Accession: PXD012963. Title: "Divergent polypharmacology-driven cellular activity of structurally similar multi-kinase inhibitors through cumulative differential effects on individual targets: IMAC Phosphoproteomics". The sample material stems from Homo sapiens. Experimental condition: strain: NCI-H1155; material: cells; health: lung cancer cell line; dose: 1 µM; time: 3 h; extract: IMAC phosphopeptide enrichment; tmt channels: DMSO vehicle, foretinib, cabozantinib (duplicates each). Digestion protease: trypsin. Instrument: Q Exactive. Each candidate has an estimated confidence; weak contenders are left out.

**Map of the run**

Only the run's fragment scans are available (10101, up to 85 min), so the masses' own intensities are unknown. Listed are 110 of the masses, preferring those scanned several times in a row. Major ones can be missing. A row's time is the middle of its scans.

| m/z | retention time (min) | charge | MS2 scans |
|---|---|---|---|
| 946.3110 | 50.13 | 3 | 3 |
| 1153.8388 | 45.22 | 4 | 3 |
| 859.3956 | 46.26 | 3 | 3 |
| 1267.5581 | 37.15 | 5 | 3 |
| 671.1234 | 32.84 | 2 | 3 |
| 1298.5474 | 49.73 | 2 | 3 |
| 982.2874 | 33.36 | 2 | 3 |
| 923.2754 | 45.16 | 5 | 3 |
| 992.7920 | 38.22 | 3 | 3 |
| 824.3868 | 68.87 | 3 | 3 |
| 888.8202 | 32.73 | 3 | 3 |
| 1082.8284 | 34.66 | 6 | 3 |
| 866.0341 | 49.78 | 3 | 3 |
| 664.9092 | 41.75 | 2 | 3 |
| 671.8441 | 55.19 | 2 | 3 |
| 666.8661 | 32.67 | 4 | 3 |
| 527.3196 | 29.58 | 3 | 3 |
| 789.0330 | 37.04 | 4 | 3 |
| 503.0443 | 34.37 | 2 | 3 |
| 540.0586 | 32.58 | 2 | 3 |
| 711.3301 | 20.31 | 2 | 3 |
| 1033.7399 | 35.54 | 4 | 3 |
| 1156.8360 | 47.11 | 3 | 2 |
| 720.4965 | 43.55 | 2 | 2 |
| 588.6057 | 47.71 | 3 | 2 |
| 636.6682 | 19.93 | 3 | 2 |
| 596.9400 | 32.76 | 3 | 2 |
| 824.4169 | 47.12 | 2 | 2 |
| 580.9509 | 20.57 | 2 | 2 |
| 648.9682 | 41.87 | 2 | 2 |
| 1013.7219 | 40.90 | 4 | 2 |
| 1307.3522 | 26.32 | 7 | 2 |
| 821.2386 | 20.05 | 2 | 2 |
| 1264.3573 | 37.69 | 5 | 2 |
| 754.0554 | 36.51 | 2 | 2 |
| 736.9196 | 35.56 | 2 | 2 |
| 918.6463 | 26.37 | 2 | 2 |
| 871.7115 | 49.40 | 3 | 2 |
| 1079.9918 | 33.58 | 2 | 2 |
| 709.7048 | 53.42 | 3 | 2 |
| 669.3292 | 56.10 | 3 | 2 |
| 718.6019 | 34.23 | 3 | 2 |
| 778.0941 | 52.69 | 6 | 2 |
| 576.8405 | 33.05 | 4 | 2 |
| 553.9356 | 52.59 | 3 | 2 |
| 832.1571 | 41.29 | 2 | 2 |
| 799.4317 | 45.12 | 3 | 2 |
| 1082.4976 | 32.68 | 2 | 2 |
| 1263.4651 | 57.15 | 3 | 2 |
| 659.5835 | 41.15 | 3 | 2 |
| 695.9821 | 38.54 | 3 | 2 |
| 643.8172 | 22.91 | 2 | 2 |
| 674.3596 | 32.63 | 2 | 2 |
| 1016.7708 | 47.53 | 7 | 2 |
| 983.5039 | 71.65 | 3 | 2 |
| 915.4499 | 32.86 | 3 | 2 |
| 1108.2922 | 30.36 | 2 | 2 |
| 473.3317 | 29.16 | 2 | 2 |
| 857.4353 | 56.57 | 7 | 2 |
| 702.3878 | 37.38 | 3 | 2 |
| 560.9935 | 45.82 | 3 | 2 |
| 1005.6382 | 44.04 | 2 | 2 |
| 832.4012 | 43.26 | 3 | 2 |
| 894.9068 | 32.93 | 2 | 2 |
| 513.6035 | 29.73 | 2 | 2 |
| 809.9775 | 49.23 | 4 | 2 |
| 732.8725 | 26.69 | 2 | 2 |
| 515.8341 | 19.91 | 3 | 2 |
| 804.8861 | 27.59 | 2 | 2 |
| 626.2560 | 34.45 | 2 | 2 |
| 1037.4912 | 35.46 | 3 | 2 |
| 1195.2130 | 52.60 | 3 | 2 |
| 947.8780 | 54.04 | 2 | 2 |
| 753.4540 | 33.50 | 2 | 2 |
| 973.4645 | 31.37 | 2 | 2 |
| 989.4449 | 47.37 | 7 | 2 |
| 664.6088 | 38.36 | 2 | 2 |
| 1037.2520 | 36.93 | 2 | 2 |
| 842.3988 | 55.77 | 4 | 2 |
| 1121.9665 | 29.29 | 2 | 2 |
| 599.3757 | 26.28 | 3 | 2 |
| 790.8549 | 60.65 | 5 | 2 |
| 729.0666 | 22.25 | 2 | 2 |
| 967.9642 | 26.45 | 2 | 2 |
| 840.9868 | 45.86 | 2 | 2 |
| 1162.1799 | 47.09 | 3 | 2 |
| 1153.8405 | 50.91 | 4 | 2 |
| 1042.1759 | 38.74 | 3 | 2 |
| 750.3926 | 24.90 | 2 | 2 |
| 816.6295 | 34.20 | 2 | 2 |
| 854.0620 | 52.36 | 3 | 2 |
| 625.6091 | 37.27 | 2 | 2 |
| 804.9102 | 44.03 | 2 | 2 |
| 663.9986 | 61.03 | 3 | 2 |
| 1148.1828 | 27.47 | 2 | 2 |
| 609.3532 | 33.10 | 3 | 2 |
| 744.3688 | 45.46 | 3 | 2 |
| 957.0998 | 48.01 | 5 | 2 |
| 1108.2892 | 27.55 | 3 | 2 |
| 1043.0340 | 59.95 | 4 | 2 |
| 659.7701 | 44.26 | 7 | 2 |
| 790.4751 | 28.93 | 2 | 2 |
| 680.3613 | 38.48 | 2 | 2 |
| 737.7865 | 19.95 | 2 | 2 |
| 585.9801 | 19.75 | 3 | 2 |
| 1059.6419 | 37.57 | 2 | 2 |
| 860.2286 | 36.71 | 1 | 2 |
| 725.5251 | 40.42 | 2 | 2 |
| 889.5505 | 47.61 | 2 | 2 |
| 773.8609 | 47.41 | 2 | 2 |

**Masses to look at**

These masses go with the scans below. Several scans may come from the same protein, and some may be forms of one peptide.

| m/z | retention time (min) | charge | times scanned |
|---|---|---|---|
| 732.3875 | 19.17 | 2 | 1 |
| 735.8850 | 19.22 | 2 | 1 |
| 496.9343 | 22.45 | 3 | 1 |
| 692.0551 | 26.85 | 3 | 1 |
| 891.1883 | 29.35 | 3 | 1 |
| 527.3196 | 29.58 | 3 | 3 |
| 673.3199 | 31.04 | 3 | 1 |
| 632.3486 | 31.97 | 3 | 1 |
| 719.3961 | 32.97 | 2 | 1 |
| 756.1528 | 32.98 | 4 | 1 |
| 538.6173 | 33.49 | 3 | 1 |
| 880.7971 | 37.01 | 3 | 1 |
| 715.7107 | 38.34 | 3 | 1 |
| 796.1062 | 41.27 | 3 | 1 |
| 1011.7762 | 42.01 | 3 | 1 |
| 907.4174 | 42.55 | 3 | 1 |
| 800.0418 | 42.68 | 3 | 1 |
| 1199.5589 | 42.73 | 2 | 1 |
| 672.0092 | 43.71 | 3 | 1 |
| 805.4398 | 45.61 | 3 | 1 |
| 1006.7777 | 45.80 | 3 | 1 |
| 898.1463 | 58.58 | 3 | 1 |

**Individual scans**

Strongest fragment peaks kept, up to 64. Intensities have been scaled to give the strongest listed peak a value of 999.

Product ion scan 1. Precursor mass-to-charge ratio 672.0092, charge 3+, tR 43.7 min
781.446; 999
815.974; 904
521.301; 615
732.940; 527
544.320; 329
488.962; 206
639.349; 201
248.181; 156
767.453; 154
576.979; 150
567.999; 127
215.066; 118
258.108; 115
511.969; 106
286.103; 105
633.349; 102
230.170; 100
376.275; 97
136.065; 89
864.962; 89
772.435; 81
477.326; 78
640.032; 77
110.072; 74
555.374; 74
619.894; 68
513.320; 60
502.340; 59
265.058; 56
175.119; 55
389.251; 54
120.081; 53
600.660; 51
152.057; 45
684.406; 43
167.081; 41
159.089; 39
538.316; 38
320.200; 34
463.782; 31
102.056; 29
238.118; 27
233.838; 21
Putative peptide: [Acetyl]-GDAPS[Phospho]PEEK[TMT6plex]LHLITR - 0.99
Source protein: Tyrosine--tRNA ligase, cytoplasmic (YARS1, P54577)
Annotation:
781.446; 999 <none>
815.974; 904 <y12-H3PO4++>
521.301; 615 <none>
732.940; 527 <y10++>
544.320; 329 <none>
488.962; 206 <none>
639.349; 201 <precursor-H3PO4+++>
248.181; 156 <none>
767.453; 154 <y11-H3PO4++>
576.979; 150 <y12+++>
567.999; 127 <none>
215.066; 118 <b2+>
258.108; 115 <a3+>
511.969; 106 <none>
286.103; 105 <b3+>
633.349; 102 <none>
230.170; 100 <whole tag>
376.275; 97 <none>
136.065; 89 <none>
864.962; 89 <y12++>
772.435; 81 <none>
477.326; 78 <none>
640.032; 77 <none>
110.072; 74 <immonium H>
555.374; 74 <y7++>
619.894; 68 <y8++>
513.320; 60 <none>
502.340; 59 <y4+>
265.058; 56 <int PS[Phospho]>
175.119; 55 <y1+>
389.251; 54 <y3+>
120.081; 53 <none>
600.660; 51 <y13+++>
152.057; 45 <none>
684.406; 43 <y9++>
167.081; 41 <none>
159.089; 39 <none>
538.316; 38 <none>
320.200; 34 <y5++>
463.782; 31 <none>
102.056; 29 <immonium E>
238.118; 27 <none>
233.838; 21 <none>

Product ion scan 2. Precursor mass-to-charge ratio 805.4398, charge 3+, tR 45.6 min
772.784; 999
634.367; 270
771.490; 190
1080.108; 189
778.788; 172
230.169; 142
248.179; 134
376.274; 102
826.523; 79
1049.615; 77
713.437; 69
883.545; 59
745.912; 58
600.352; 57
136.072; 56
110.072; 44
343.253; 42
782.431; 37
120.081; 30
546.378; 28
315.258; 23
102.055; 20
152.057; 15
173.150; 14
Putative peptide: [TMT6plex]-LQELLGPS[Phospho]PQRDPQAVK[TMT6plex] - 0.99
Source protein: Zinc finger protein 263 (ZNF263, O14978)
Annotation:
772.784; 999 <precursor-H3PO4+++>
634.367; 270 <y9++>
771.490; 190 <y5+>
1080.108; 189 <none>
778.788; 172 <none>
230.169; 142 <whole tag>
248.179; 134 <none>
376.274; 102 <y1+>
826.523; 79 <b5+>
1049.615; 77 <b8-H3PO4+>
713.437; 69 <b4+>
883.545; 59 <b6+>
745.912; 58 <y12-H3PO4++>
600.352; 57 <b3+>
136.072; 56 <none>
110.072; 44 <none>
343.253; 42 <b1+>
782.431; 37 <none>
120.081; 30 <none>
546.378; 28 <y3+>
315.258; 23 <a1+>
102.055; 20 <immonium E>
152.057; 15 <none>
173.150; 14 <none>

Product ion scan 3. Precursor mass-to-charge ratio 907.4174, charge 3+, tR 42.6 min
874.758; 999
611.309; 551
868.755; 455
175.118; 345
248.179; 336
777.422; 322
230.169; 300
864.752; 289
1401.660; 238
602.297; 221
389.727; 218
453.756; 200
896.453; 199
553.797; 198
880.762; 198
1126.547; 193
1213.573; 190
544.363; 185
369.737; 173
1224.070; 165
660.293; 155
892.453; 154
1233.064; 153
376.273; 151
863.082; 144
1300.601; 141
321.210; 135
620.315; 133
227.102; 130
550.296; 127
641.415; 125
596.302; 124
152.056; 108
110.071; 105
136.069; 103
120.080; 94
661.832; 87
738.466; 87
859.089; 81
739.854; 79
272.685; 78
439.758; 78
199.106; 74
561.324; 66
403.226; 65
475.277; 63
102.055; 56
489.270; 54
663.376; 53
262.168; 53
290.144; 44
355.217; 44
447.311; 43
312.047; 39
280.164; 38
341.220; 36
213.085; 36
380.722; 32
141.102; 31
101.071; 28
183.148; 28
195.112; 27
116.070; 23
Putative peptide: [TMT6plex]-HRVSS[Phospho]QAEDTSSSFDNLFIDR - 0.95
Source protein: DNA-directed RNA polymerase II subunit GRINL1A (POLR2M, P0CAP2)
Annotation:
874.758; 999 <precursor-H3PO4+++>
611.309; 551 <b9-H3PO4++>
868.755; 455 <none>
175.118; 345 <y1+>
248.179; 336 <none>
777.422; 322 <y6+>
230.169; 300 <whole tag>
864.752; 289 <none>
1401.660; 238 <y12+>
602.297; 221 <none>
389.727; 218 <b5-H3PO4++>
453.756; 200 <b6-H3PO4++>
896.453; 199 <none>
553.797; 198 <b8-H3PO4++>
880.762; 198 <none>
1126.547; 193 <y9+>
1213.573; 190 <y10+>
544.363; 185 <none>
369.737; 173 <none>
1224.070; 165 <none>
660.293; 155 <b9++>
892.453; 154 <y7+>
1233.064; 153 <none>
376.273; 151 <none>
863.082; 144 <none>
1300.601; 141 <y11+>
321.210; 135 <none>
620.315; 133 <none>
227.102; 130 <none>
550.296; 127 <y4+>
641.415; 125 <none>
596.302; 124 <none>
152.056; 108 <none>
110.071; 105 <immonium H>
136.069; 103 <none>
120.080; 94 <immonium F>
661.832; 87 <b10-H3PO4++>
738.466; 87 <none>
859.089; 81 <none>
739.854; 79 <none>
272.685; 78 <none>
439.758; 78 <none>
199.106; 74 <none>
561.324; 66 <none>
403.226; 65 <y3+>
475.277; 63 <none>
102.055; 56 <immonium E>
489.270; 54 <b7-H3PO4++>
663.376; 53 <y5+>
262.168; 53 <b2++>
290.144; 44 <y2+>
355.217; 44 <b4++>
447.311; 43 <none>
312.047; 39 <none>
280.164; 38 <none>
341.220; 36 <none>
213.085; 36 <none>
380.722; 32 <none>
141.102; 31 <none>
101.071; 28 <immonium Q>
183.148; 28 <none>
195.112; 27 <none>
116.070; 23 <none>

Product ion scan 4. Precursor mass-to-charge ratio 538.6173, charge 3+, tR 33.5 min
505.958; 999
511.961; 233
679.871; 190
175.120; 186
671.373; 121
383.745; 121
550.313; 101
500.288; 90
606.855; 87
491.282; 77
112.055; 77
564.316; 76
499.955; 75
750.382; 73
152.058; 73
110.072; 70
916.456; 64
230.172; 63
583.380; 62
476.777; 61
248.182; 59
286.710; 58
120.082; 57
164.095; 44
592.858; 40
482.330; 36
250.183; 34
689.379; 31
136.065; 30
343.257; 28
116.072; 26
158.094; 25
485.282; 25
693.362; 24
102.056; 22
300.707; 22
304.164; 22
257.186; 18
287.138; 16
Putative peptide: [TMT6plex]-IRTPS[Phospho]GEFLER - 0.98
Source protein: FAS-associated factor 1 (FAF1, Q9UNN5)
Annotation:
505.958; 999 <precursor-H3PO4+++>
511.961; 233 <none>
679.871; 190 <none>
175.120; 186 <y1+>
671.373; 121 <b10-H3PO4++>
383.745; 121 <b5-H3PO4++>
550.313; 101 <b8-H3PO4++>
500.288; 90 <none>
606.855; 87 <b9-H3PO4++>
491.282; 77 <none>
112.055; 77 <none>
564.316; 76 <y4+>
499.955; 75 <none>
750.382; 73 <y6+>
152.058; 73 <none>
110.072; 70 <none>
916.456; 64 <y8-H3PO4+>
230.172; 63 <whole tag>
583.380; 62 <b3-NH3+>
476.777; 61 <b7-H3PO4++>
248.182; 59 <none>
286.710; 58 <none>
120.082; 57 <immonium F>
164.095; 44 <none>
592.858; 40 <none>
482.330; 36 <b2-NH3+>
250.183; 34 <b2++>
689.379; 31 <none>
136.065; 30 <none>
343.257; 28 <b1+>
116.072; 26 <none>
158.094; 25 <y1-NH3+>
485.282; 25 <none>
693.362; 24 <y5+>
102.056; 22 <immonium E>
300.707; 22 <b3++>
304.164; 22 <y2+>
257.186; 18 <none>
287.138; 16 <y2-NH3+>

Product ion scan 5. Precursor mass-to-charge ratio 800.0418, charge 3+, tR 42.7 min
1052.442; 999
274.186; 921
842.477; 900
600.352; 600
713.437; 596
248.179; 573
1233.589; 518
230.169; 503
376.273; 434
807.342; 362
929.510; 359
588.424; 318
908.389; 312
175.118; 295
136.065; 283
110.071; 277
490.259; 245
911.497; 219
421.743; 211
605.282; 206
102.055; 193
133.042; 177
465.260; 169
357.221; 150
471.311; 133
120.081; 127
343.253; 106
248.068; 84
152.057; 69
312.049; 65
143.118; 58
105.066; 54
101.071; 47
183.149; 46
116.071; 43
Putative peptide: [TMT6plex]-LQELESC[Carbamidomethyl]SGLGSTSDDTDVR - 0.99
Source protein: GTPase-activating protein and VPS9 domain-containing protein 1 (GAPVD1, Q14C86)
Annotation:
1052.442; 999 <y10+>
274.186; 921 <y2+>
842.477; 900 <b5+>
600.352; 600 <b3+>
713.437; 596 <b4+>
248.179; 573 <none>
1233.589; 518 <b9+>
230.169; 503 <whole tag>
376.273; 434 <none>
807.342; 362 <y7+>
929.510; 359 <b6+>
588.424; 318 <none>
908.389; 312 <y8+>
175.118; 295 <y1+>
136.065; 283 <none>
110.071; 277 <none>
490.259; 245 <y4+>
911.497; 219 <b6-H2O+>
421.743; 211 <none>
605.282; 206 <y5+>
102.055; 193 <immonium E>
133.042; 177 <immonium C(cam)>
465.260; 169 <none>
357.221; 150 <none>
471.311; 133 <b2+>
120.081; 127 <none>
343.253; 106 <b1+>
248.068; 84 <int SC[Carbamidomethyl]>
152.057; 69 <none>
312.049; 65 <none>
143.118; 58 <none>
105.066; 54 <none>
101.071; 47 <immonium Q>
183.149; 46 <none>
116.071; 43 <none>

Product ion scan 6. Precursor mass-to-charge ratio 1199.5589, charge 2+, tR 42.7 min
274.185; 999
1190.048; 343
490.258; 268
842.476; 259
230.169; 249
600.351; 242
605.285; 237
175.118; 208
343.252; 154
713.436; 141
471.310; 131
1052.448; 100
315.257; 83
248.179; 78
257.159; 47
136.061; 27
Same neutral mass as scan 5, in a different charge state and at about the same time. Recurring here: scan 5's b3+, b4+, b5+, y1+, y2+, y4+, y5+ and y10+.
Putative peptide: [TMT6plex]-LQELESC[Carbamidomethyl]SGLGSTSDDTDVR - 0.99
Source protein: GTPase-activating protein and VPS9 domain-containing protein 1 (GAPVD1, Q14C86)
Annotation:
274.185; 999 <y2+>
1190.048; 343 <none>
490.258; 268 <y4+>
842.476; 259 <b5+>
230.169; 249 <whole tag>
600.351; 242 <b3+>
605.285; 237 <y5+>
175.118; 208 <y1+>
343.252; 154 <b1+>
713.436; 141 <b4+>
471.310; 131 <b2+>
1052.448; 100 <y10+>
315.257; 83 <a1+>
248.179; 78 <none>
257.159; 47 <y2-NH3+>
136.061; 27 <none>

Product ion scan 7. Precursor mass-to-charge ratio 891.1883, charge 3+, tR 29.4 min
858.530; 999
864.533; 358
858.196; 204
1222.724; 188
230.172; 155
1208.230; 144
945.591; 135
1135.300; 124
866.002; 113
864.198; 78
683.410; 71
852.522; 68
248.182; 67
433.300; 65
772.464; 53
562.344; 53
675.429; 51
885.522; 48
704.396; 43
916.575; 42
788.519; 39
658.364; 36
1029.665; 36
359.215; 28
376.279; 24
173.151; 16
Putative peptide: [TMT6plex]-EVRS[Phospho]PTK[TMT6plex]APHLQLIEGK[TMT6plex] with an M+1 precursor - 0.98
Source protein: Band 4.1-like protein 2 (EPB41L2, O43491)
Annotation:
858.530; 999 <precursor-H3PO4+++ 13C>
864.533; 358 <none>
858.196; 204 <precursor-H3PO4+++>
1222.724; 188 <none>
230.172; 155 <whole tag>
1208.230; 144 <none>
945.591; 135 <y13++>
1135.300; 124 <none>
866.002; 113 <none>
864.198; 78 <none>
683.410; 71 <b4-H3PO4+>
852.522; 68 <none>
248.182; 67 <none>
433.300; 65 <y2+>
772.464; 53 <b10-H3PO4++>
562.344; 53 <y3+>
675.429; 51 <y4+>
885.522; 48 <none>
704.396; 43 <b8++>
916.575; 42 <y6+>
788.519; 39 <y5+>
658.364; 36 <none>
1029.665; 36 <y7+>
359.215; 28 <b1+>
376.279; 24 <y1+>
173.151; 16 <none>

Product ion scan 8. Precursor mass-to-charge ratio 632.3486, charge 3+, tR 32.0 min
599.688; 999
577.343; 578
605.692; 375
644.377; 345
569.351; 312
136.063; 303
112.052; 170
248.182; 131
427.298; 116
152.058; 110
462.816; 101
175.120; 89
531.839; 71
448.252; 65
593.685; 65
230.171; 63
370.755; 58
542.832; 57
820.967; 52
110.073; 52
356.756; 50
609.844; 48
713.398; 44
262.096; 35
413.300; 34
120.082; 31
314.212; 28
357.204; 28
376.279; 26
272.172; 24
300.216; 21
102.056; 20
Putative peptide: [TMT6plex]-RQILIAC[Carbamidomethyl]S[Phospho]PVSSVR - 0.99
Source protein: Deoxynucleotidyltransferase terminal-interacting protein 2 (DNTTIP2, Q5QJE6)
Annotation:
599.688; 999 <precursor-H3PO4+++>
577.343; 578 <b8-H3PO4++>
605.692; 375 <none>
644.377; 345 <y6+>
569.351; 312 <none>
136.063; 303 <none>
112.052; 170 <none>
248.182; 131 <none>
427.298; 116 <b5++>
152.058; 110 <none>
462.816; 101 <b6++>
175.120; 89 <y1+>
531.839; 71 <none>
448.252; 65 <y4+>
593.685; 65 <none>
230.171; 63 <whole tag>
370.755; 58 <b4++>
542.832; 57 <b7++>
820.967; 52 <none>
110.073; 52 <none>
356.756; 50 <none>
609.844; 48 <none>
713.398; 44 <y7-H3PO4+>
262.096; 35 <none>
413.300; 34 <none>
120.082; 31 <none>
314.212; 28 <b3++>
357.204; 28 <y7-H3PO4++>
376.279; 26 <none>
272.172; 24 <none>
300.216; 21 <none>
102.056; 20 <none>

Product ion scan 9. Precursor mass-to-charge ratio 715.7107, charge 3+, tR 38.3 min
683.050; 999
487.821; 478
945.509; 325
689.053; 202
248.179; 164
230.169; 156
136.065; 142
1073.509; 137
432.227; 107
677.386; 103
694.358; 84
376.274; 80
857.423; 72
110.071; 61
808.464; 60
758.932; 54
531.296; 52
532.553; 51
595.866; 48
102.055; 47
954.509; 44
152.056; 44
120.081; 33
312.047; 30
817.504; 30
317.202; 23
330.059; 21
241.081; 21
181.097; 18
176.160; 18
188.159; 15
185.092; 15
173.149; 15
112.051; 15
Putative peptide: [TMT6plex]-SDVYYFS[Phospho]PSGK[TMT6plex]K[TMT6plex] - 0.99
Source protein: Methyl-CpG-binding domain protein 2 (MBD2, Q9UBB5)
Annotation:
683.050; 999 <precursor-H3PO4+++>
487.821; 478 <y5++>
945.509; 325 <none>
689.053; 202 <none>
248.179; 164 <none>
230.169; 156 <whole tag>
136.065; 142 <none>
1073.509; 137 <b7-H3PO4+>
432.227; 107 <b2+>
677.386; 103 <none>
694.358; 84 <b4+>
376.274; 80 <y1+>
857.423; 72 <b5+>
110.071; 61 <none>
808.464; 60 <y10-H3PO4++>
758.932; 54 <y9-H3PO4++>
531.296; 52 <b3+>
532.553; 51 <none>
595.866; 48 <y7-H3PO4++>
102.055; 47 <none>
954.509; 44 <none>
152.056; 44 <none>
120.081; 33 <immonium F>
312.047; 30 <none>
817.504; 30 <none>
317.202; 23 <b1+>
330.059; 21 <none>
241.081; 21 <none>
181.097; 18 <none>
176.160; 18 <none>
188.159; 15 <none>
185.092; 15 <int PS>
173.149; 15 <none>
112.051; 15 <none>

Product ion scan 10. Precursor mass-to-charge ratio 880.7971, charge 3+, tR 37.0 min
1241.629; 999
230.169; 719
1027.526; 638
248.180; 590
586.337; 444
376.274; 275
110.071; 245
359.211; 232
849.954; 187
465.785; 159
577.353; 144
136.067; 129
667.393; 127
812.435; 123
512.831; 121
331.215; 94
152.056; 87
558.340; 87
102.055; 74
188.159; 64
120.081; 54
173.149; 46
Putative peptide: [TMT6plex]-ELNPEEGEMVEEK[TMT6plex]YQK[TMT6plex] with an M+1 precursor - 0.99
Source protein: Microtubule-actin cross-linking factor 1, isoforms 1/2/3/4/5 (MACF1, Q9UPN3)
Annotation:
1241.629; 999 <none>
230.169; 719 <whole tag>
1027.526; 638 <y13++>
248.180; 590 <none>
586.337; 444 <b3+>
376.274; 275 <y1+>
110.071; 245 <none>
359.211; 232 <b1+>
849.954; 187 <y10++>
465.785; 159 <none>
577.353; 144 <y5++>
136.067; 129 <none>
667.393; 127 <y3+>
812.435; 123 <b5+>
512.831; 121 <y4++>
331.215; 94 <a1+>
152.056; 87 <none>
558.340; 87 <a3+>
102.055; 74 <immonium E>
188.159; 64 <none>
120.081; 54 <none>
173.149; 46 <none>

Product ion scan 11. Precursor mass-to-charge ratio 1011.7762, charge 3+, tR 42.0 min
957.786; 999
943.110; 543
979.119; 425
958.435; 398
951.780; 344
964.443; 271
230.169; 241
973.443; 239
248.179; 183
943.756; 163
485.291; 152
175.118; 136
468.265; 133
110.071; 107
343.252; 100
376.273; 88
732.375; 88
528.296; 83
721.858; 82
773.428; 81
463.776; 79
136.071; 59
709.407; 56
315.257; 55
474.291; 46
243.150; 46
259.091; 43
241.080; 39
Putative peptide: [TMT6plex]-IMEETS[Phospho]GM[Oxidation]EEEEEEESIAAVPGRR - 0.50; [TMT6plex]-IMEET[Phospho]SGM[Oxidation]EEEEEEESIAAVPGRR - 0.40
Source protein: Bromodomain adjacent to zinc finger domain protein 2A (BAZ2A, Q9UIF9)
Annotation under the best match:
957.786; 999 <none>
943.110; 543 <none>
979.119; 425 <precursor-H3PO4+++>
958.435; 398 <none>
951.780; 344 <none>
964.443; 271 <none>
230.169; 241 <whole tag>
973.443; 239 <none>
248.179; 183 <none>
943.756; 163 <none>
485.291; 152 <y4+>
175.118; 136 <y1+>
468.265; 133 <y4-NH3+>
110.071; 107 <none>
343.252; 100 <b1+>
376.273; 88 <none>
732.375; 88 <b4+>
528.296; 83 <y10++>
721.858; 82 <y13++>
773.428; 81 <none>
463.776; 79 <y9++>
136.071; 59 <none>
709.407; 56 <y7-NH3+>
315.257; 55 <a1+>
474.291; 46 <b2+>
243.150; 46 <y4++>
259.091; 43 <none>
241.080; 39 <none>

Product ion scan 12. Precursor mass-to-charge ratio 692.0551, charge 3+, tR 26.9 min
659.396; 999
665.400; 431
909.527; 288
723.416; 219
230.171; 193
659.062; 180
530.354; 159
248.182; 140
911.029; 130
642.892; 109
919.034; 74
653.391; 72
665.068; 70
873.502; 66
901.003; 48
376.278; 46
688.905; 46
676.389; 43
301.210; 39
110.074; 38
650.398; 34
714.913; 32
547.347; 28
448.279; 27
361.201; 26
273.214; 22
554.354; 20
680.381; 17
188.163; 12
Putative peptide: [TMT6plex]-AFVESQQK[TMT6plex]S[Phospho]PGK[TMT6plex] with an M+1 precursor - 0.90
Source protein: Microtubule-actin cross-linking factor 1, isoforms 1/2/3/4/5 (MACF1, Q9UPN3)
Annotation:
659.396; 999 <precursor-H3PO4+++ 13C>
665.400; 431 <none>
909.527; 288 <none>
723.416; 219 <b9-H3PO4++>
230.171; 193 <whole tag>
659.062; 180 <precursor-H3PO4+++>
530.354; 159 <y3+>
248.182; 140 <none>
911.029; 130 <none>
642.892; 109 <none>
919.034; 74 <none>
653.391; 72 <none>
665.068; 70 <none>
873.502; 66 <none>
901.003; 48 <none>
376.278; 46 <y1+>
688.905; 46 <b8++>
676.389; 43 <b4+>
301.210; 39 <b1+>
110.074; 38 <none>
650.398; 34 <y8-H3PO4++>
714.913; 32 <y9-H3PO4++>
547.347; 28 <b3+>
448.279; 27 <b2+>
361.201; 26 <none>
273.214; 22 <a1+>
554.354; 20 <none>
680.381; 17 <none>
188.163; 12 <none>

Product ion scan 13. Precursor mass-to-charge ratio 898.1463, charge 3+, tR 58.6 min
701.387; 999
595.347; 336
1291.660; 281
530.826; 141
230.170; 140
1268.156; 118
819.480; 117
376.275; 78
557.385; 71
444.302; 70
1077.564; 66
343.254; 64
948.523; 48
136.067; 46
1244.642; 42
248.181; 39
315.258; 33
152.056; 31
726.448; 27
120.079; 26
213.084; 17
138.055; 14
Putative peptide: [TMT6plex]-LTIFDEEVDPDEGLFGPGRK[TMT6plex] - 0.99
Source protein: HCLS1-binding protein 3 (HS1BP3, Q53T59)
Annotation:
701.387; 999 <y11++>
595.347; 336 <y9++>
1291.660; 281 <b9+>
530.826; 141 <y8++>
230.170; 140 <whole tag>
1268.156; 118 <none>
819.480; 117 <b5+>
376.275; 78 <y1+>
557.385; 71 <b3+>
444.302; 70 <b2+>
1077.564; 66 <b7+>
343.254; 64 <b1+>
948.523; 48 <b6+>
136.067; 46 <none>
1244.642; 42 <none>
248.181; 39 <none>
315.258; 33 <a1+>
152.056; 31 <none>
726.448; 27 <y5-NH3+>
120.079; 26 <immonium F>
213.084; 17 <none>
138.055; 14 <none>

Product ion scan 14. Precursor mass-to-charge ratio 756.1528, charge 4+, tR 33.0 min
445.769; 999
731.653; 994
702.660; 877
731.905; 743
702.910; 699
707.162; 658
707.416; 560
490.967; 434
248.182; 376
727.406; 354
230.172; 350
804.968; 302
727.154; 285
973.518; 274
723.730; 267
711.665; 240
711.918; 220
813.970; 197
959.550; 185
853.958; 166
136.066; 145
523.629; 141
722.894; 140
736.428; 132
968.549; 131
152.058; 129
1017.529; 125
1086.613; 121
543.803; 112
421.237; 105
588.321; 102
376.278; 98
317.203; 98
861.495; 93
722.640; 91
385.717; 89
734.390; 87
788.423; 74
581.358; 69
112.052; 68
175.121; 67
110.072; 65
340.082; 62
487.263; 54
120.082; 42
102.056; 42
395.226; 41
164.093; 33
Putative peptide: [TMT6plex]-SPSSLSANIISS[Phospho]PK[TMT6plex]GS[Phospho]PSSSRK[TMT6plex] - 0.65; [TMT6plex]-SPSSLSANIIS[Phospho]SPK[TMT6plex]GS[Phospho]PSSSRK[TMT6plex] - 0.15
Source protein: Ubiquitin carboxyl-terminal hydrolase 32 (USP32, Q8NFA0), if the peptide is right
Annotation under the best match:
445.769; 999 <y6++>
731.653; 994 <precursor-H3PO4++++>
702.660; 877 <none>
731.905; 743 <precursor-H3PO4++++ 13C>
702.910; 699 <none>
707.162; 658 <none>
707.416; 560 <none>
490.967; 434 <none>
248.182; 376 <none>
727.406; 354 <y9-H2O++>
230.172; 350 <whole tag>
804.968; 302 <none>
727.154; 285 <none>
973.518; 274 <b8+>
723.730; 267 <none>
711.665; 240 <none>
711.918; 220 <none>
813.970; 197 <none>
959.550; 185 <y7-H3PO4+>
853.958; 166 <none>
136.066; 145 <none>
523.629; 141 <y10+++>
722.894; 140 <none>
736.428; 132 <none>
968.549; 131 <none>
152.058; 129 <none>
1017.529; 125 <none>
1086.613; 121 <b9+>
543.803; 112 <none>
421.237; 105 <none>
588.321; 102 <b4+>
376.278; 98 <y1+>
317.203; 98 <b1+>
861.495; 93 <none>
722.640; 91 <none>
385.717; 89 <none>
734.390; 87 <none>
788.423; 74 <none>
581.358; 69 <none>
112.052; 68 <none>
175.121; 67 <none>
110.072; 65 <none>
340.082; 62 <none>
487.263; 54 <none>
120.082; 42 <none>
102.056; 42 <none>
395.226; 41 <none>
164.093; 33 <none>

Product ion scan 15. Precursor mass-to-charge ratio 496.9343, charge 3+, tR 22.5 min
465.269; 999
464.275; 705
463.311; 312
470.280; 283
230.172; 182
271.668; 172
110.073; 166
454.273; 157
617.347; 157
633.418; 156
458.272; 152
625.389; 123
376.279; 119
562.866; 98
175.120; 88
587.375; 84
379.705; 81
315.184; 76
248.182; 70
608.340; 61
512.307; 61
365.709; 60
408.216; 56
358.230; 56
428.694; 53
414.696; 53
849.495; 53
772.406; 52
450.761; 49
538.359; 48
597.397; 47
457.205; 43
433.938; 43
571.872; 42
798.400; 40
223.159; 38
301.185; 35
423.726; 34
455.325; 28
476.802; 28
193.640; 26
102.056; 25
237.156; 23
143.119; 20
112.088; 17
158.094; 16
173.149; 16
Putative peptide: [TMT6plex]-RSS[Phospho]SEGLSK[TMT6plex] - 0.85; [TMT6plex]-RS[Phospho]SSEGLSK[TMT6plex] - 0.10
Source protein: Leucine zipper protein 1 (LUZP1, Q86V48)
Annotation under the best match:
465.269; 999 <none>
464.275; 705 <precursor-H3PO4+++>
463.311; 312 <y2+>
470.280; 283 <none>
230.172; 182 <whole tag>
271.668; 172 <b3-H3PO4++>
110.073; 166 <none>
454.273; 157 <none>
617.347; 157 <none>
633.418; 156 <y4+>
458.272; 152 <none>
625.389; 123 <none>
376.279; 119 <y1+>
562.866; 98 <none>
175.120; 88 <none>
587.375; 84 <none>
379.705; 81 <b5-H3PO4++>
315.184; 76 <b4-H3PO4++>
248.182; 70 <none>
608.340; 61 <none>
512.307; 61 <none>
365.709; 60 <none>
408.216; 56 <b6-H3PO4++>
358.230; 56 <none>
428.694; 53 <b5++>
414.696; 53 <none>
849.495; 53 <y6+>
772.406; 52 <none>
450.761; 49 <none>
538.359; 48 <none>
597.397; 47 <none>
457.205; 43 <b6++>
433.938; 43 <none>
571.872; 42 <none>
798.400; 40 <none>
223.159; 38 <none>
301.185; 35 <none>
423.726; 34 <none>
455.325; 28 <none>
476.802; 28 <none>
193.640; 26 <b1++>
102.056; 25 <immonium E>
237.156; 23 <b2++>
143.119; 20 <none>
112.088; 17 <immonium R-NH3>
158.094; 16 <none>
173.149; 16 <none>

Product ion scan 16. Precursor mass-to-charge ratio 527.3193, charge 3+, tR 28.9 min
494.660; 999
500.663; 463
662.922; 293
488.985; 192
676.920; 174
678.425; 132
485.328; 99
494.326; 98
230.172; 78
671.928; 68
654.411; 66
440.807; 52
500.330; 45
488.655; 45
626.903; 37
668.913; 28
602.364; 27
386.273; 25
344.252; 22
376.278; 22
Putative peptide: no peptide assigned

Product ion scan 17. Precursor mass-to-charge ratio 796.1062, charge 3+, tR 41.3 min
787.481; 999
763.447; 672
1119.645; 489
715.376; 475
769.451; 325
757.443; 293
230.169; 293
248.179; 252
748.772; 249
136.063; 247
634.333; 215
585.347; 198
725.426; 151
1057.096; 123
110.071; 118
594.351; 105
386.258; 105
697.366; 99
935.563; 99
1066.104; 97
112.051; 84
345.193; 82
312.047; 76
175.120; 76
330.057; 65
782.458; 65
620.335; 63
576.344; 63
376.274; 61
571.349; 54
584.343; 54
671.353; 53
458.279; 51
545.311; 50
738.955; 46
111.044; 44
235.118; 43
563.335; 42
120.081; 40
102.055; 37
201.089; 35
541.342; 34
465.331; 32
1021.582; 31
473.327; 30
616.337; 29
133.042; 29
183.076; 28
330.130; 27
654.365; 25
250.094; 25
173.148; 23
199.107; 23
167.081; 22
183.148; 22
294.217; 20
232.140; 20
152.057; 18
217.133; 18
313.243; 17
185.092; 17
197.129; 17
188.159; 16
Putative peptide: [TMT6plex]-DLSTS[Phospho]PK[TMT6plex]PSPIPSPVLGR - 0.90; [TMT6plex]-DLST[Phospho]SPK[TMT6plex]PSPIPSPVLGR - 0.05
Source protein: EH domain-binding protein 1 (EHBP1, Q8NDI1)
Annotation under the best match:
787.481; 999 <y13++>
763.447; 672 <precursor-H3PO4+++>
1119.645; 489 <y11+>
715.376; 475 <b5-H3PO4+>
769.451; 325 <none>
757.443; 293 <none>
230.169; 293 <whole tag>
248.179; 252 <none>
748.772; 249 <none>
136.063; 247 <none>
634.333; 215 <b7++>
585.347; 198 <b7-H3PO4++>
725.426; 151 <y7+>
1057.096; 123 <none>
110.071; 118 <none>
594.351; 105 <none>
386.258; 105 <none>
697.366; 99 <none>
935.563; 99 <y9+>
1066.104; 97 <none>
112.051; 84 <none>
345.193; 82 <b1+>
312.047; 76 <none>
175.120; 76 <y1+>
330.057; 65 <none>
782.458; 65 <b11-H3PO4++>
620.335; 63 <none>
576.344; 63 <none>
376.274; 61 <none>
571.349; 54 <none>
584.343; 54 <none>
671.353; 53 <none>
458.279; 51 <b2+>
545.311; 50 <b3+>
738.955; 46 <y12++>
111.044; 44 <none>
235.118; 43 <none>
563.335; 42 <none>
120.081; 40 <none>
102.055; 37 <none>
201.089; 35 <none>
541.342; 34 <y5+>
465.331; 32 <none>
1021.582; 31 <none>
473.327; 30 <none>
616.337; 29 <none>
133.042; 29 <none>
183.076; 28 <none>
330.130; 27 <none>
654.365; 25 <none>
250.094; 25 <none>
173.148; 23 <none>
199.107; 23 <none>
167.081; 22 <int PS-H2O>
183.148; 22 <none>
294.217; 20 <none>
232.140; 20 <y2+>
152.057; 18 <none>
217.133; 18 <none>
313.243; 17 <none>
185.092; 17 <int PS>
197.129; 17 <int PV>
188.159; 16 <none>

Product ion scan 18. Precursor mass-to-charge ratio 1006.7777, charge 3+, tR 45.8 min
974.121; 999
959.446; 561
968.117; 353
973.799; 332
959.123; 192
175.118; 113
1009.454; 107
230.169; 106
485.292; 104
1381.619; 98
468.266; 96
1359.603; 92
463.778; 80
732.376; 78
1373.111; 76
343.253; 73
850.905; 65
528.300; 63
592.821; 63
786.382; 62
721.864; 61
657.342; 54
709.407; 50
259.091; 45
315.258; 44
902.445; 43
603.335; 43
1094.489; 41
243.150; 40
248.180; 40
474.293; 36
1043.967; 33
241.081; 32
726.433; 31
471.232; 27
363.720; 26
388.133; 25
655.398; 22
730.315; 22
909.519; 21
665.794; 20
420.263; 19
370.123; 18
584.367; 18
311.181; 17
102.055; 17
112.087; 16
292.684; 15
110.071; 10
Putative peptide: [TMT6plex]-IMEETS[Phospho]GMEEEEEEESIAAVPGRR with an M+1 precursor - 0.95
Source protein: Bromodomain adjacent to zinc finger domain protein 2A (BAZ2A, Q9UIF9)
Annotation:
974.121; 999 <none>
959.446; 561 <none>
968.117; 353 <none>
973.799; 332 <none>
959.123; 192 <none>
175.118; 113 <y1+>
1009.454; 107 <y18++>
230.169; 106 <whole tag>
485.292; 104 <y4+>
1381.619; 98 <none>
468.266; 96 <y4-NH3+>
1359.603; 92 <none>
463.778; 80 <y9++>
732.376; 78 <b4+>
1373.111; 76 <b23-H3PO4++>
343.253; 73 <b1+>
850.905; 65 <y15++>
528.300; 63 <y10++>
592.821; 63 <y11++>
786.382; 62 <y14++>
721.864; 61 <y13++>
657.342; 54 <y12++>
709.407; 50 <y7-NH3+>
259.091; 45 <int EE>
315.258; 44 <a1+>
902.445; 43 <b6-H3PO4+>
603.335; 43 <b3+>
1094.489; 41 <y20-H3PO4++>
243.150; 40 <y4++>
248.180; 40 <none>
474.293; 36 <b2+>
1043.967; 33 <y19-H3PO4++>
241.081; 32 <int EE-H2O>
726.433; 31 <y7+>
471.232; 27 <none>
363.720; 26 <y7++>
388.133; 25 <int EEE>
655.398; 22 <y6+>
730.315; 22 <none>
909.519; 21 <y9-NH3+>
665.794; 20 <none>
420.263; 19 <y8++>
370.123; 18 <int EEE-H2O>
584.367; 18 <y5+>
311.181; 17 <int PGR>
102.055; 17 <immonium E>
112.087; 16 <immonium R-NH3>
292.684; 15 <y5++>
110.071; 10 <none>

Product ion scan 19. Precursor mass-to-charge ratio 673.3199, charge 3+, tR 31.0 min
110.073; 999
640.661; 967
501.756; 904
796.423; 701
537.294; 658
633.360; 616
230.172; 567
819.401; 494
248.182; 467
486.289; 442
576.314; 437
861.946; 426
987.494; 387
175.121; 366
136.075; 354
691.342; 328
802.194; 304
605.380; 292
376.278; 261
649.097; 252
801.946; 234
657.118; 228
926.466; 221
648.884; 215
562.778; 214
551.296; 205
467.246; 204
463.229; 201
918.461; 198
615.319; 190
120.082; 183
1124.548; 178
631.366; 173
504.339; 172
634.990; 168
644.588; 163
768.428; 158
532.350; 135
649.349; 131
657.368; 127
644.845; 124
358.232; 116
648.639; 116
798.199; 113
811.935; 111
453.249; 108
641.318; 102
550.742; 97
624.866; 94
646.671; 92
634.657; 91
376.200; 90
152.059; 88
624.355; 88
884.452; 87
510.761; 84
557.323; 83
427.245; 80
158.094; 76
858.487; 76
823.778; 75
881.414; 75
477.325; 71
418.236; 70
Putative peptide: [TMT6plex]-QQFYHS[Phospho]VQDLSGGSR - 0.99
Source protein: Serine/threonine-protein kinase A-Raf (ARAF, P10398)
Annotation:
110.073; 999 <immonium H>
640.661; 967 <precursor-H3PO4+++>
501.756; 904 <b6-H3PO4++>
796.423; 701 <b4+>
537.294; 658 <none>
633.360; 616 <b3+>
230.172; 567 <whole tag>
819.401; 494 <y8+>
248.182; 467 <none>
486.289; 442 <b2+>
576.314; 437 <y6+>
861.946; 426 <none>
987.494; 387 <y10-H3PO4+>
175.121; 366 <y1+>
136.075; 354 <immonium Y>
691.342; 328 <y7+>
802.194; 304 <none>
605.380; 292 <none>
376.278; 261 <none>
649.097; 252 <none>
801.946; 234 <none>
657.118; 228 <none>
926.466; 221 <none>
648.884; 215 <none>
562.778; 214 <y11-H3PO4++>
551.296; 205 <b7-H3PO4++>
467.246; 204 <b5++>
463.229; 201 <y5+>
918.461; 198 <y9+>
615.319; 190 <b8-H3PO4++>
120.082; 183 <immonium F>
1124.548; 178 <y11-H3PO4+>
631.366; 173 <none>
504.339; 172 <none>
634.990; 168 <none>
644.588; 163 <none>
768.428; 158 <a4+>
532.350; 135 <none>
649.349; 131 <none>
657.368; 127 <none>
644.845; 124 <none>
358.232; 116 <b1+>
648.639; 116 <none>
798.199; 113 <none>
811.935; 111 <none>
453.249; 108 <none>
641.318; 102 <none>
550.742; 97 <b6++>
624.866; 94 <none>
646.671; 92 <none>
634.657; 91 <none>
376.200; 90 <y4+>
152.059; 88 <none>
624.355; 88 <none>
884.452; 87 <none>
510.761; 84 <none>
557.323; 83 <none>
427.245; 80 <none>
158.094; 76 <y1-NH3+>
858.487; 76 <none>
823.778; 75 <none>
881.414; 75 <none>
477.325; 71 <none>
418.236; 70 <none>

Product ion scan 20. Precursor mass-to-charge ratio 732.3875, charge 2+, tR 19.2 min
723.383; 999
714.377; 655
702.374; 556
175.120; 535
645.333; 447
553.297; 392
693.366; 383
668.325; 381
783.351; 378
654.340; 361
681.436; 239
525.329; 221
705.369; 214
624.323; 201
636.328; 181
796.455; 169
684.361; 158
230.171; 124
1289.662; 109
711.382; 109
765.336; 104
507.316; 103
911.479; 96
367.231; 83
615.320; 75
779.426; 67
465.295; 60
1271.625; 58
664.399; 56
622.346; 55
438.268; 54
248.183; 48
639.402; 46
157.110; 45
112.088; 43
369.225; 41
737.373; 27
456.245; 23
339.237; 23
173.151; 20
Putative peptide: [TMT6plex]-HADDDRPPRR - 0.99
Source protein: Eukaryotic translation initiation factor 3 subunit A (EIF3A, Q14152)
Annotation:
723.383; 999 <precursor-H2O++>
714.377; 655 <none>
702.374; 556 <none>
175.120; 535 <y1+>
645.333; 447 <b9++>
553.297; 392 <b3+>
693.366; 383 <none>
668.325; 381 <b4+>
783.351; 378 <b5+>
654.340; 361 <none>
681.436; 239 <y5+>
525.329; 221 <y4+>
705.369; 214 <none>
624.323; 201 <none>
636.328; 181 <b9-H2O++>
796.455; 169 <y6+>
684.361; 158 <none>
230.171; 124 <whole tag>
1289.662; 109 <b9+>
711.382; 109 <none>
765.336; 104 <b5-H2O+>
507.316; 103 <y4-H2O+>
911.479; 96 <y7+>
367.231; 83 <b1+>
615.320; 75 <none>
779.426; 67 <y6-NH3+>
465.295; 60 <none>
1271.625; 58 <none>
664.399; 56 <y5-NH3+>
622.346; 55 <none>
438.268; 54 <b2+>
248.183; 48 <none>
639.402; 46 <none>
157.110; 45 <y1-H2O+>
112.088; 43 <immonium R-NH3>
369.225; 41 <none>
737.373; 27 <none>
456.245; 23 <y7++>
339.237; 23 <a1+>
173.151; 20 <none>

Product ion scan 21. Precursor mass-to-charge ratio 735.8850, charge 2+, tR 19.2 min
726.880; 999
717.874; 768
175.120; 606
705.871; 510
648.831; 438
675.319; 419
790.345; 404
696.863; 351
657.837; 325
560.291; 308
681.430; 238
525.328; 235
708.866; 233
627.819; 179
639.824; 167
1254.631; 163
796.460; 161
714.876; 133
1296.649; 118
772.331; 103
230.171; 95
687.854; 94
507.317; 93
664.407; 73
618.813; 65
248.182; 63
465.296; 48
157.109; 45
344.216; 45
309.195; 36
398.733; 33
Putative peptide: [TMT6plex]-NTDDDRPPRR - 0.99
Source protein: Eukaryotic translation initiation factor 3 subunit A (EIF3A, Q14152)
Annotation:
726.880; 999 <precursor-H2O++>
717.874; 768 <none>
175.120; 606 <y1+>
705.871; 510 <none>
648.831; 438 <b9++>
675.319; 419 <b4+>
790.345; 404 <b5+>
696.863; 351 <none>
657.837; 325 <none>
560.291; 308 <b3+>
681.430; 238 <y5+>
525.328; 235 <y4+>
708.866; 233 <none>
627.819; 179 <none>
639.824; 167 <b9-H2O++>
1254.631; 163 <none>
796.460; 161 <y6+>
714.876; 133 <none>
1296.649; 118 <b9+>
772.331; 103 <b5-H2O+>
230.171; 95 <whole tag>
687.854; 94 <none>
507.317; 93 <y4-H2O+>
664.407; 73 <y5-NH3+>
618.813; 65 <none>
248.182; 63 <none>
465.296; 48 <none>
157.109; 45 <y1-H2O+>
344.216; 45 <b1+>
309.195; 36 <none>
398.733; 33 <y6++>

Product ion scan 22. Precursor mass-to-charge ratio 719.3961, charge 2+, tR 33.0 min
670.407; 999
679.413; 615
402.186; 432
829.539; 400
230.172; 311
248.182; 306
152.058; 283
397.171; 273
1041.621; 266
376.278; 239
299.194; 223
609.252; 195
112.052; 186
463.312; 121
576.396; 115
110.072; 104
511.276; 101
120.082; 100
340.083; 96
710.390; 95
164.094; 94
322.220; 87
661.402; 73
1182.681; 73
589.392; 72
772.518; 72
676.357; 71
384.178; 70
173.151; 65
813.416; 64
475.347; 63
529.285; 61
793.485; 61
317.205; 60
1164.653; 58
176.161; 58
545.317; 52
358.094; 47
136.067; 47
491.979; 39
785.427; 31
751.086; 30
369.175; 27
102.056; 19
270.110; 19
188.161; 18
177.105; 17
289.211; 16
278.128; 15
Putative peptide: [TMT6plex]-S[Phospho]PDGPVLSK[TMT6plex] - 0.99
Source protein: Tetratricopeptide repeat protein 28 (TTC28, Q96AY4)
Annotation:
670.407; 999 <precursor-H3PO4++>
679.413; 615 <none>
402.186; 432 <none>
829.539; 400 <y6+>
230.172; 311 <whole tag>
248.182; 306 <none>
152.058; 283 <none>
397.171; 273 <b1+>
1041.621; 266 <y8+>
376.278; 239 <y1+>
299.194; 223 <none>
609.252; 195 <b3+>
112.052; 186 <none>
463.312; 121 <y2+>
576.396; 115 <y3+>
110.072; 104 <none>
511.276; 101 <b3-H3PO4+>
120.082; 100 <none>
340.083; 96 <none>
710.390; 95 <precursor-H2O++>
164.094; 94 <none>
322.220; 87 <none>
661.402; 73 <none>
1182.681; 73 <none>
589.392; 72 <none>
772.518; 72 <y5+>
676.357; 71 <none>
384.178; 70 <none>
173.151; 65 <none>
813.416; 64 <none>
475.347; 63 <none>
529.285; 61 <none>
793.485; 61 <none>
317.205; 60 <none>
1164.653; 58 <none>
176.161; 58 <none>
545.317; 52 <none>
358.094; 47 <none>
136.067; 47 <none>
491.979; 39 <none>
785.427; 31 <none>
751.086; 30 <none>
369.175; 27 <a1+>
102.056; 19 <none>
270.110; 19 <int PDG>
188.161; 18 <none>
177.105; 17 <none>
289.211; 16 <none>
278.128; 15 <none>

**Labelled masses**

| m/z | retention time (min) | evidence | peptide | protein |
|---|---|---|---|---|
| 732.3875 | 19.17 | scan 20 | [TMT6plex]-HADDDRPPRR | EIF3A |
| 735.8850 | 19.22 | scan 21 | [TMT6plex]-NTDDDRPPRR | EIF3A |
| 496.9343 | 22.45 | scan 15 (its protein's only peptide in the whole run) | [TMT6plex]-RSS[Phospho]SEGLSK[TMT6plex] (site uncertain) | LUZP1 (rests on one peptide) |
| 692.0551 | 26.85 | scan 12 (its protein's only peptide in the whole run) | [TMT6plex]-AFVESQQK[TMT6plex]S[Phospho]PGK[TMT6plex] with an M+1 precursor | MACF1 (rests on one peptide) |
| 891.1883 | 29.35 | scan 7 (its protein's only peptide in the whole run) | [TMT6plex]-EVRS[Phospho]PTK[TMT6plex]APHLQLIEGK[TMT6plex] with an M+1 precursor | EPB41L2 (rests on one peptide) |
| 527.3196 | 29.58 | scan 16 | unassigned | - |
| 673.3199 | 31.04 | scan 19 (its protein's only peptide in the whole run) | [TMT6plex]-QQFYHS[Phospho]VQDLSGGSR | ARAF (rests on one peptide) |
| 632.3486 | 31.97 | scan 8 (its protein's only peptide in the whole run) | [TMT6plex]-RQILIAC[Carbamidomethyl]S[Phospho]PVSSVR | DNTTIP2 (rests on one peptide) |
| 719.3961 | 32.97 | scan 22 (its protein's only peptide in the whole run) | [TMT6plex]-S[Phospho]PDGPVLSK[TMT6plex] | TTC28 (rests on one peptide) |
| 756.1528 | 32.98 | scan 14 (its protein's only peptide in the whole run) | [TMT6plex]-SPSSLSANIISS[Phospho]PK[TMT6plex]GS[Phospho]PSSSRK[TMT6plex] (uncertain) | USP32, if the peptide is right (rests on one peptide) |
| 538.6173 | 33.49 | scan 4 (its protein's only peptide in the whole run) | [TMT6plex]-IRTPS[Phospho]GEFLER | FAF1 (rests on one peptide) |
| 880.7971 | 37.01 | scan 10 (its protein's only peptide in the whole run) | [TMT6plex]-ELNPEEGEMVEEK[TMT6plex]YQK[TMT6plex] with an M+1 precursor | MACF1 (rests on one peptide) |
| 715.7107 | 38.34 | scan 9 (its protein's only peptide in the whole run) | [TMT6plex]-SDVYYFS[Phospho]PSGK[TMT6plex]K[TMT6plex] | MBD2 (rests on one peptide) |
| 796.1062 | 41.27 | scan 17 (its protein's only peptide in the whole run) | [TMT6plex]-DLSTS[Phospho]PK[TMT6plex]PSPIPSPVLGR (site uncertain) | EHBP1 (rests on one peptide) |
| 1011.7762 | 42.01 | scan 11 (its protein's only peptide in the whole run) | [TMT6plex]-IMEETS[Phospho]GM[Oxidation]EEEEEEESIAAVPGRR (site uncertain) | BAZ2A (rests on one peptide) |
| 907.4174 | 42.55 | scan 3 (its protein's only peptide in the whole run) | [TMT6plex]-HRVSS[Phospho]QAEDTSSSFDNLFIDR | POLR2M (rests on one peptide) |
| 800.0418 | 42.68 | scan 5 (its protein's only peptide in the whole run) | [TMT6plex]-LQELESC[Carbamidomethyl]SGLGSTSDDTDVR | GAPVD1 (rests on one peptide) |
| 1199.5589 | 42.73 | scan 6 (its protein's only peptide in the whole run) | [TMT6plex]-LQELESC[Carbamidomethyl]SGLGSTSDDTDVR | GAPVD1 (rests on one peptide) |
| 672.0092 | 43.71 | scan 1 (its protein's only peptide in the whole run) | [Acetyl]-GDAPS[Phospho]PEEK[TMT6plex]LHLITR | YARS1 (rests on one peptide) |
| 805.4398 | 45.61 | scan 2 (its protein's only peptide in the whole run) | [TMT6plex]-LQELLGPS[Phospho]PQRDPQAVK[TMT6plex] | ZNF263 (rests on one peptide) |
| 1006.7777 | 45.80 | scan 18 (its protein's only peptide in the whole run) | [TMT6plex]-IMEETS[Phospho]GMEEEEEEESIAAVPGRR with an M+1 precursor | BAZ2A (rests on one peptide) |
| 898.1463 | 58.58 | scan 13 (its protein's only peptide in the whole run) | [TMT6plex]-LTIFDEEVDPDEGLFGPGRK[TMT6plex] | HS1BP3 (rests on one peptide) |

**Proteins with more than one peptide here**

- Scans 10 and 12: 2 peptides of Microtubule-actin cross-linking factor 1, isoforms 1/2/3/4/5 (MACF1, Q9UPN3). These scans cover residues 1359-1370 and 5849-5864 of its 7388 residues.
- Scans 20 and 21: 2 peptides of Eukaryotic translation initiation factor 3 subunit A (EIF3A, Q14152). These scans cover residues 991-1000 and 1011-1020 of its 1382 residues.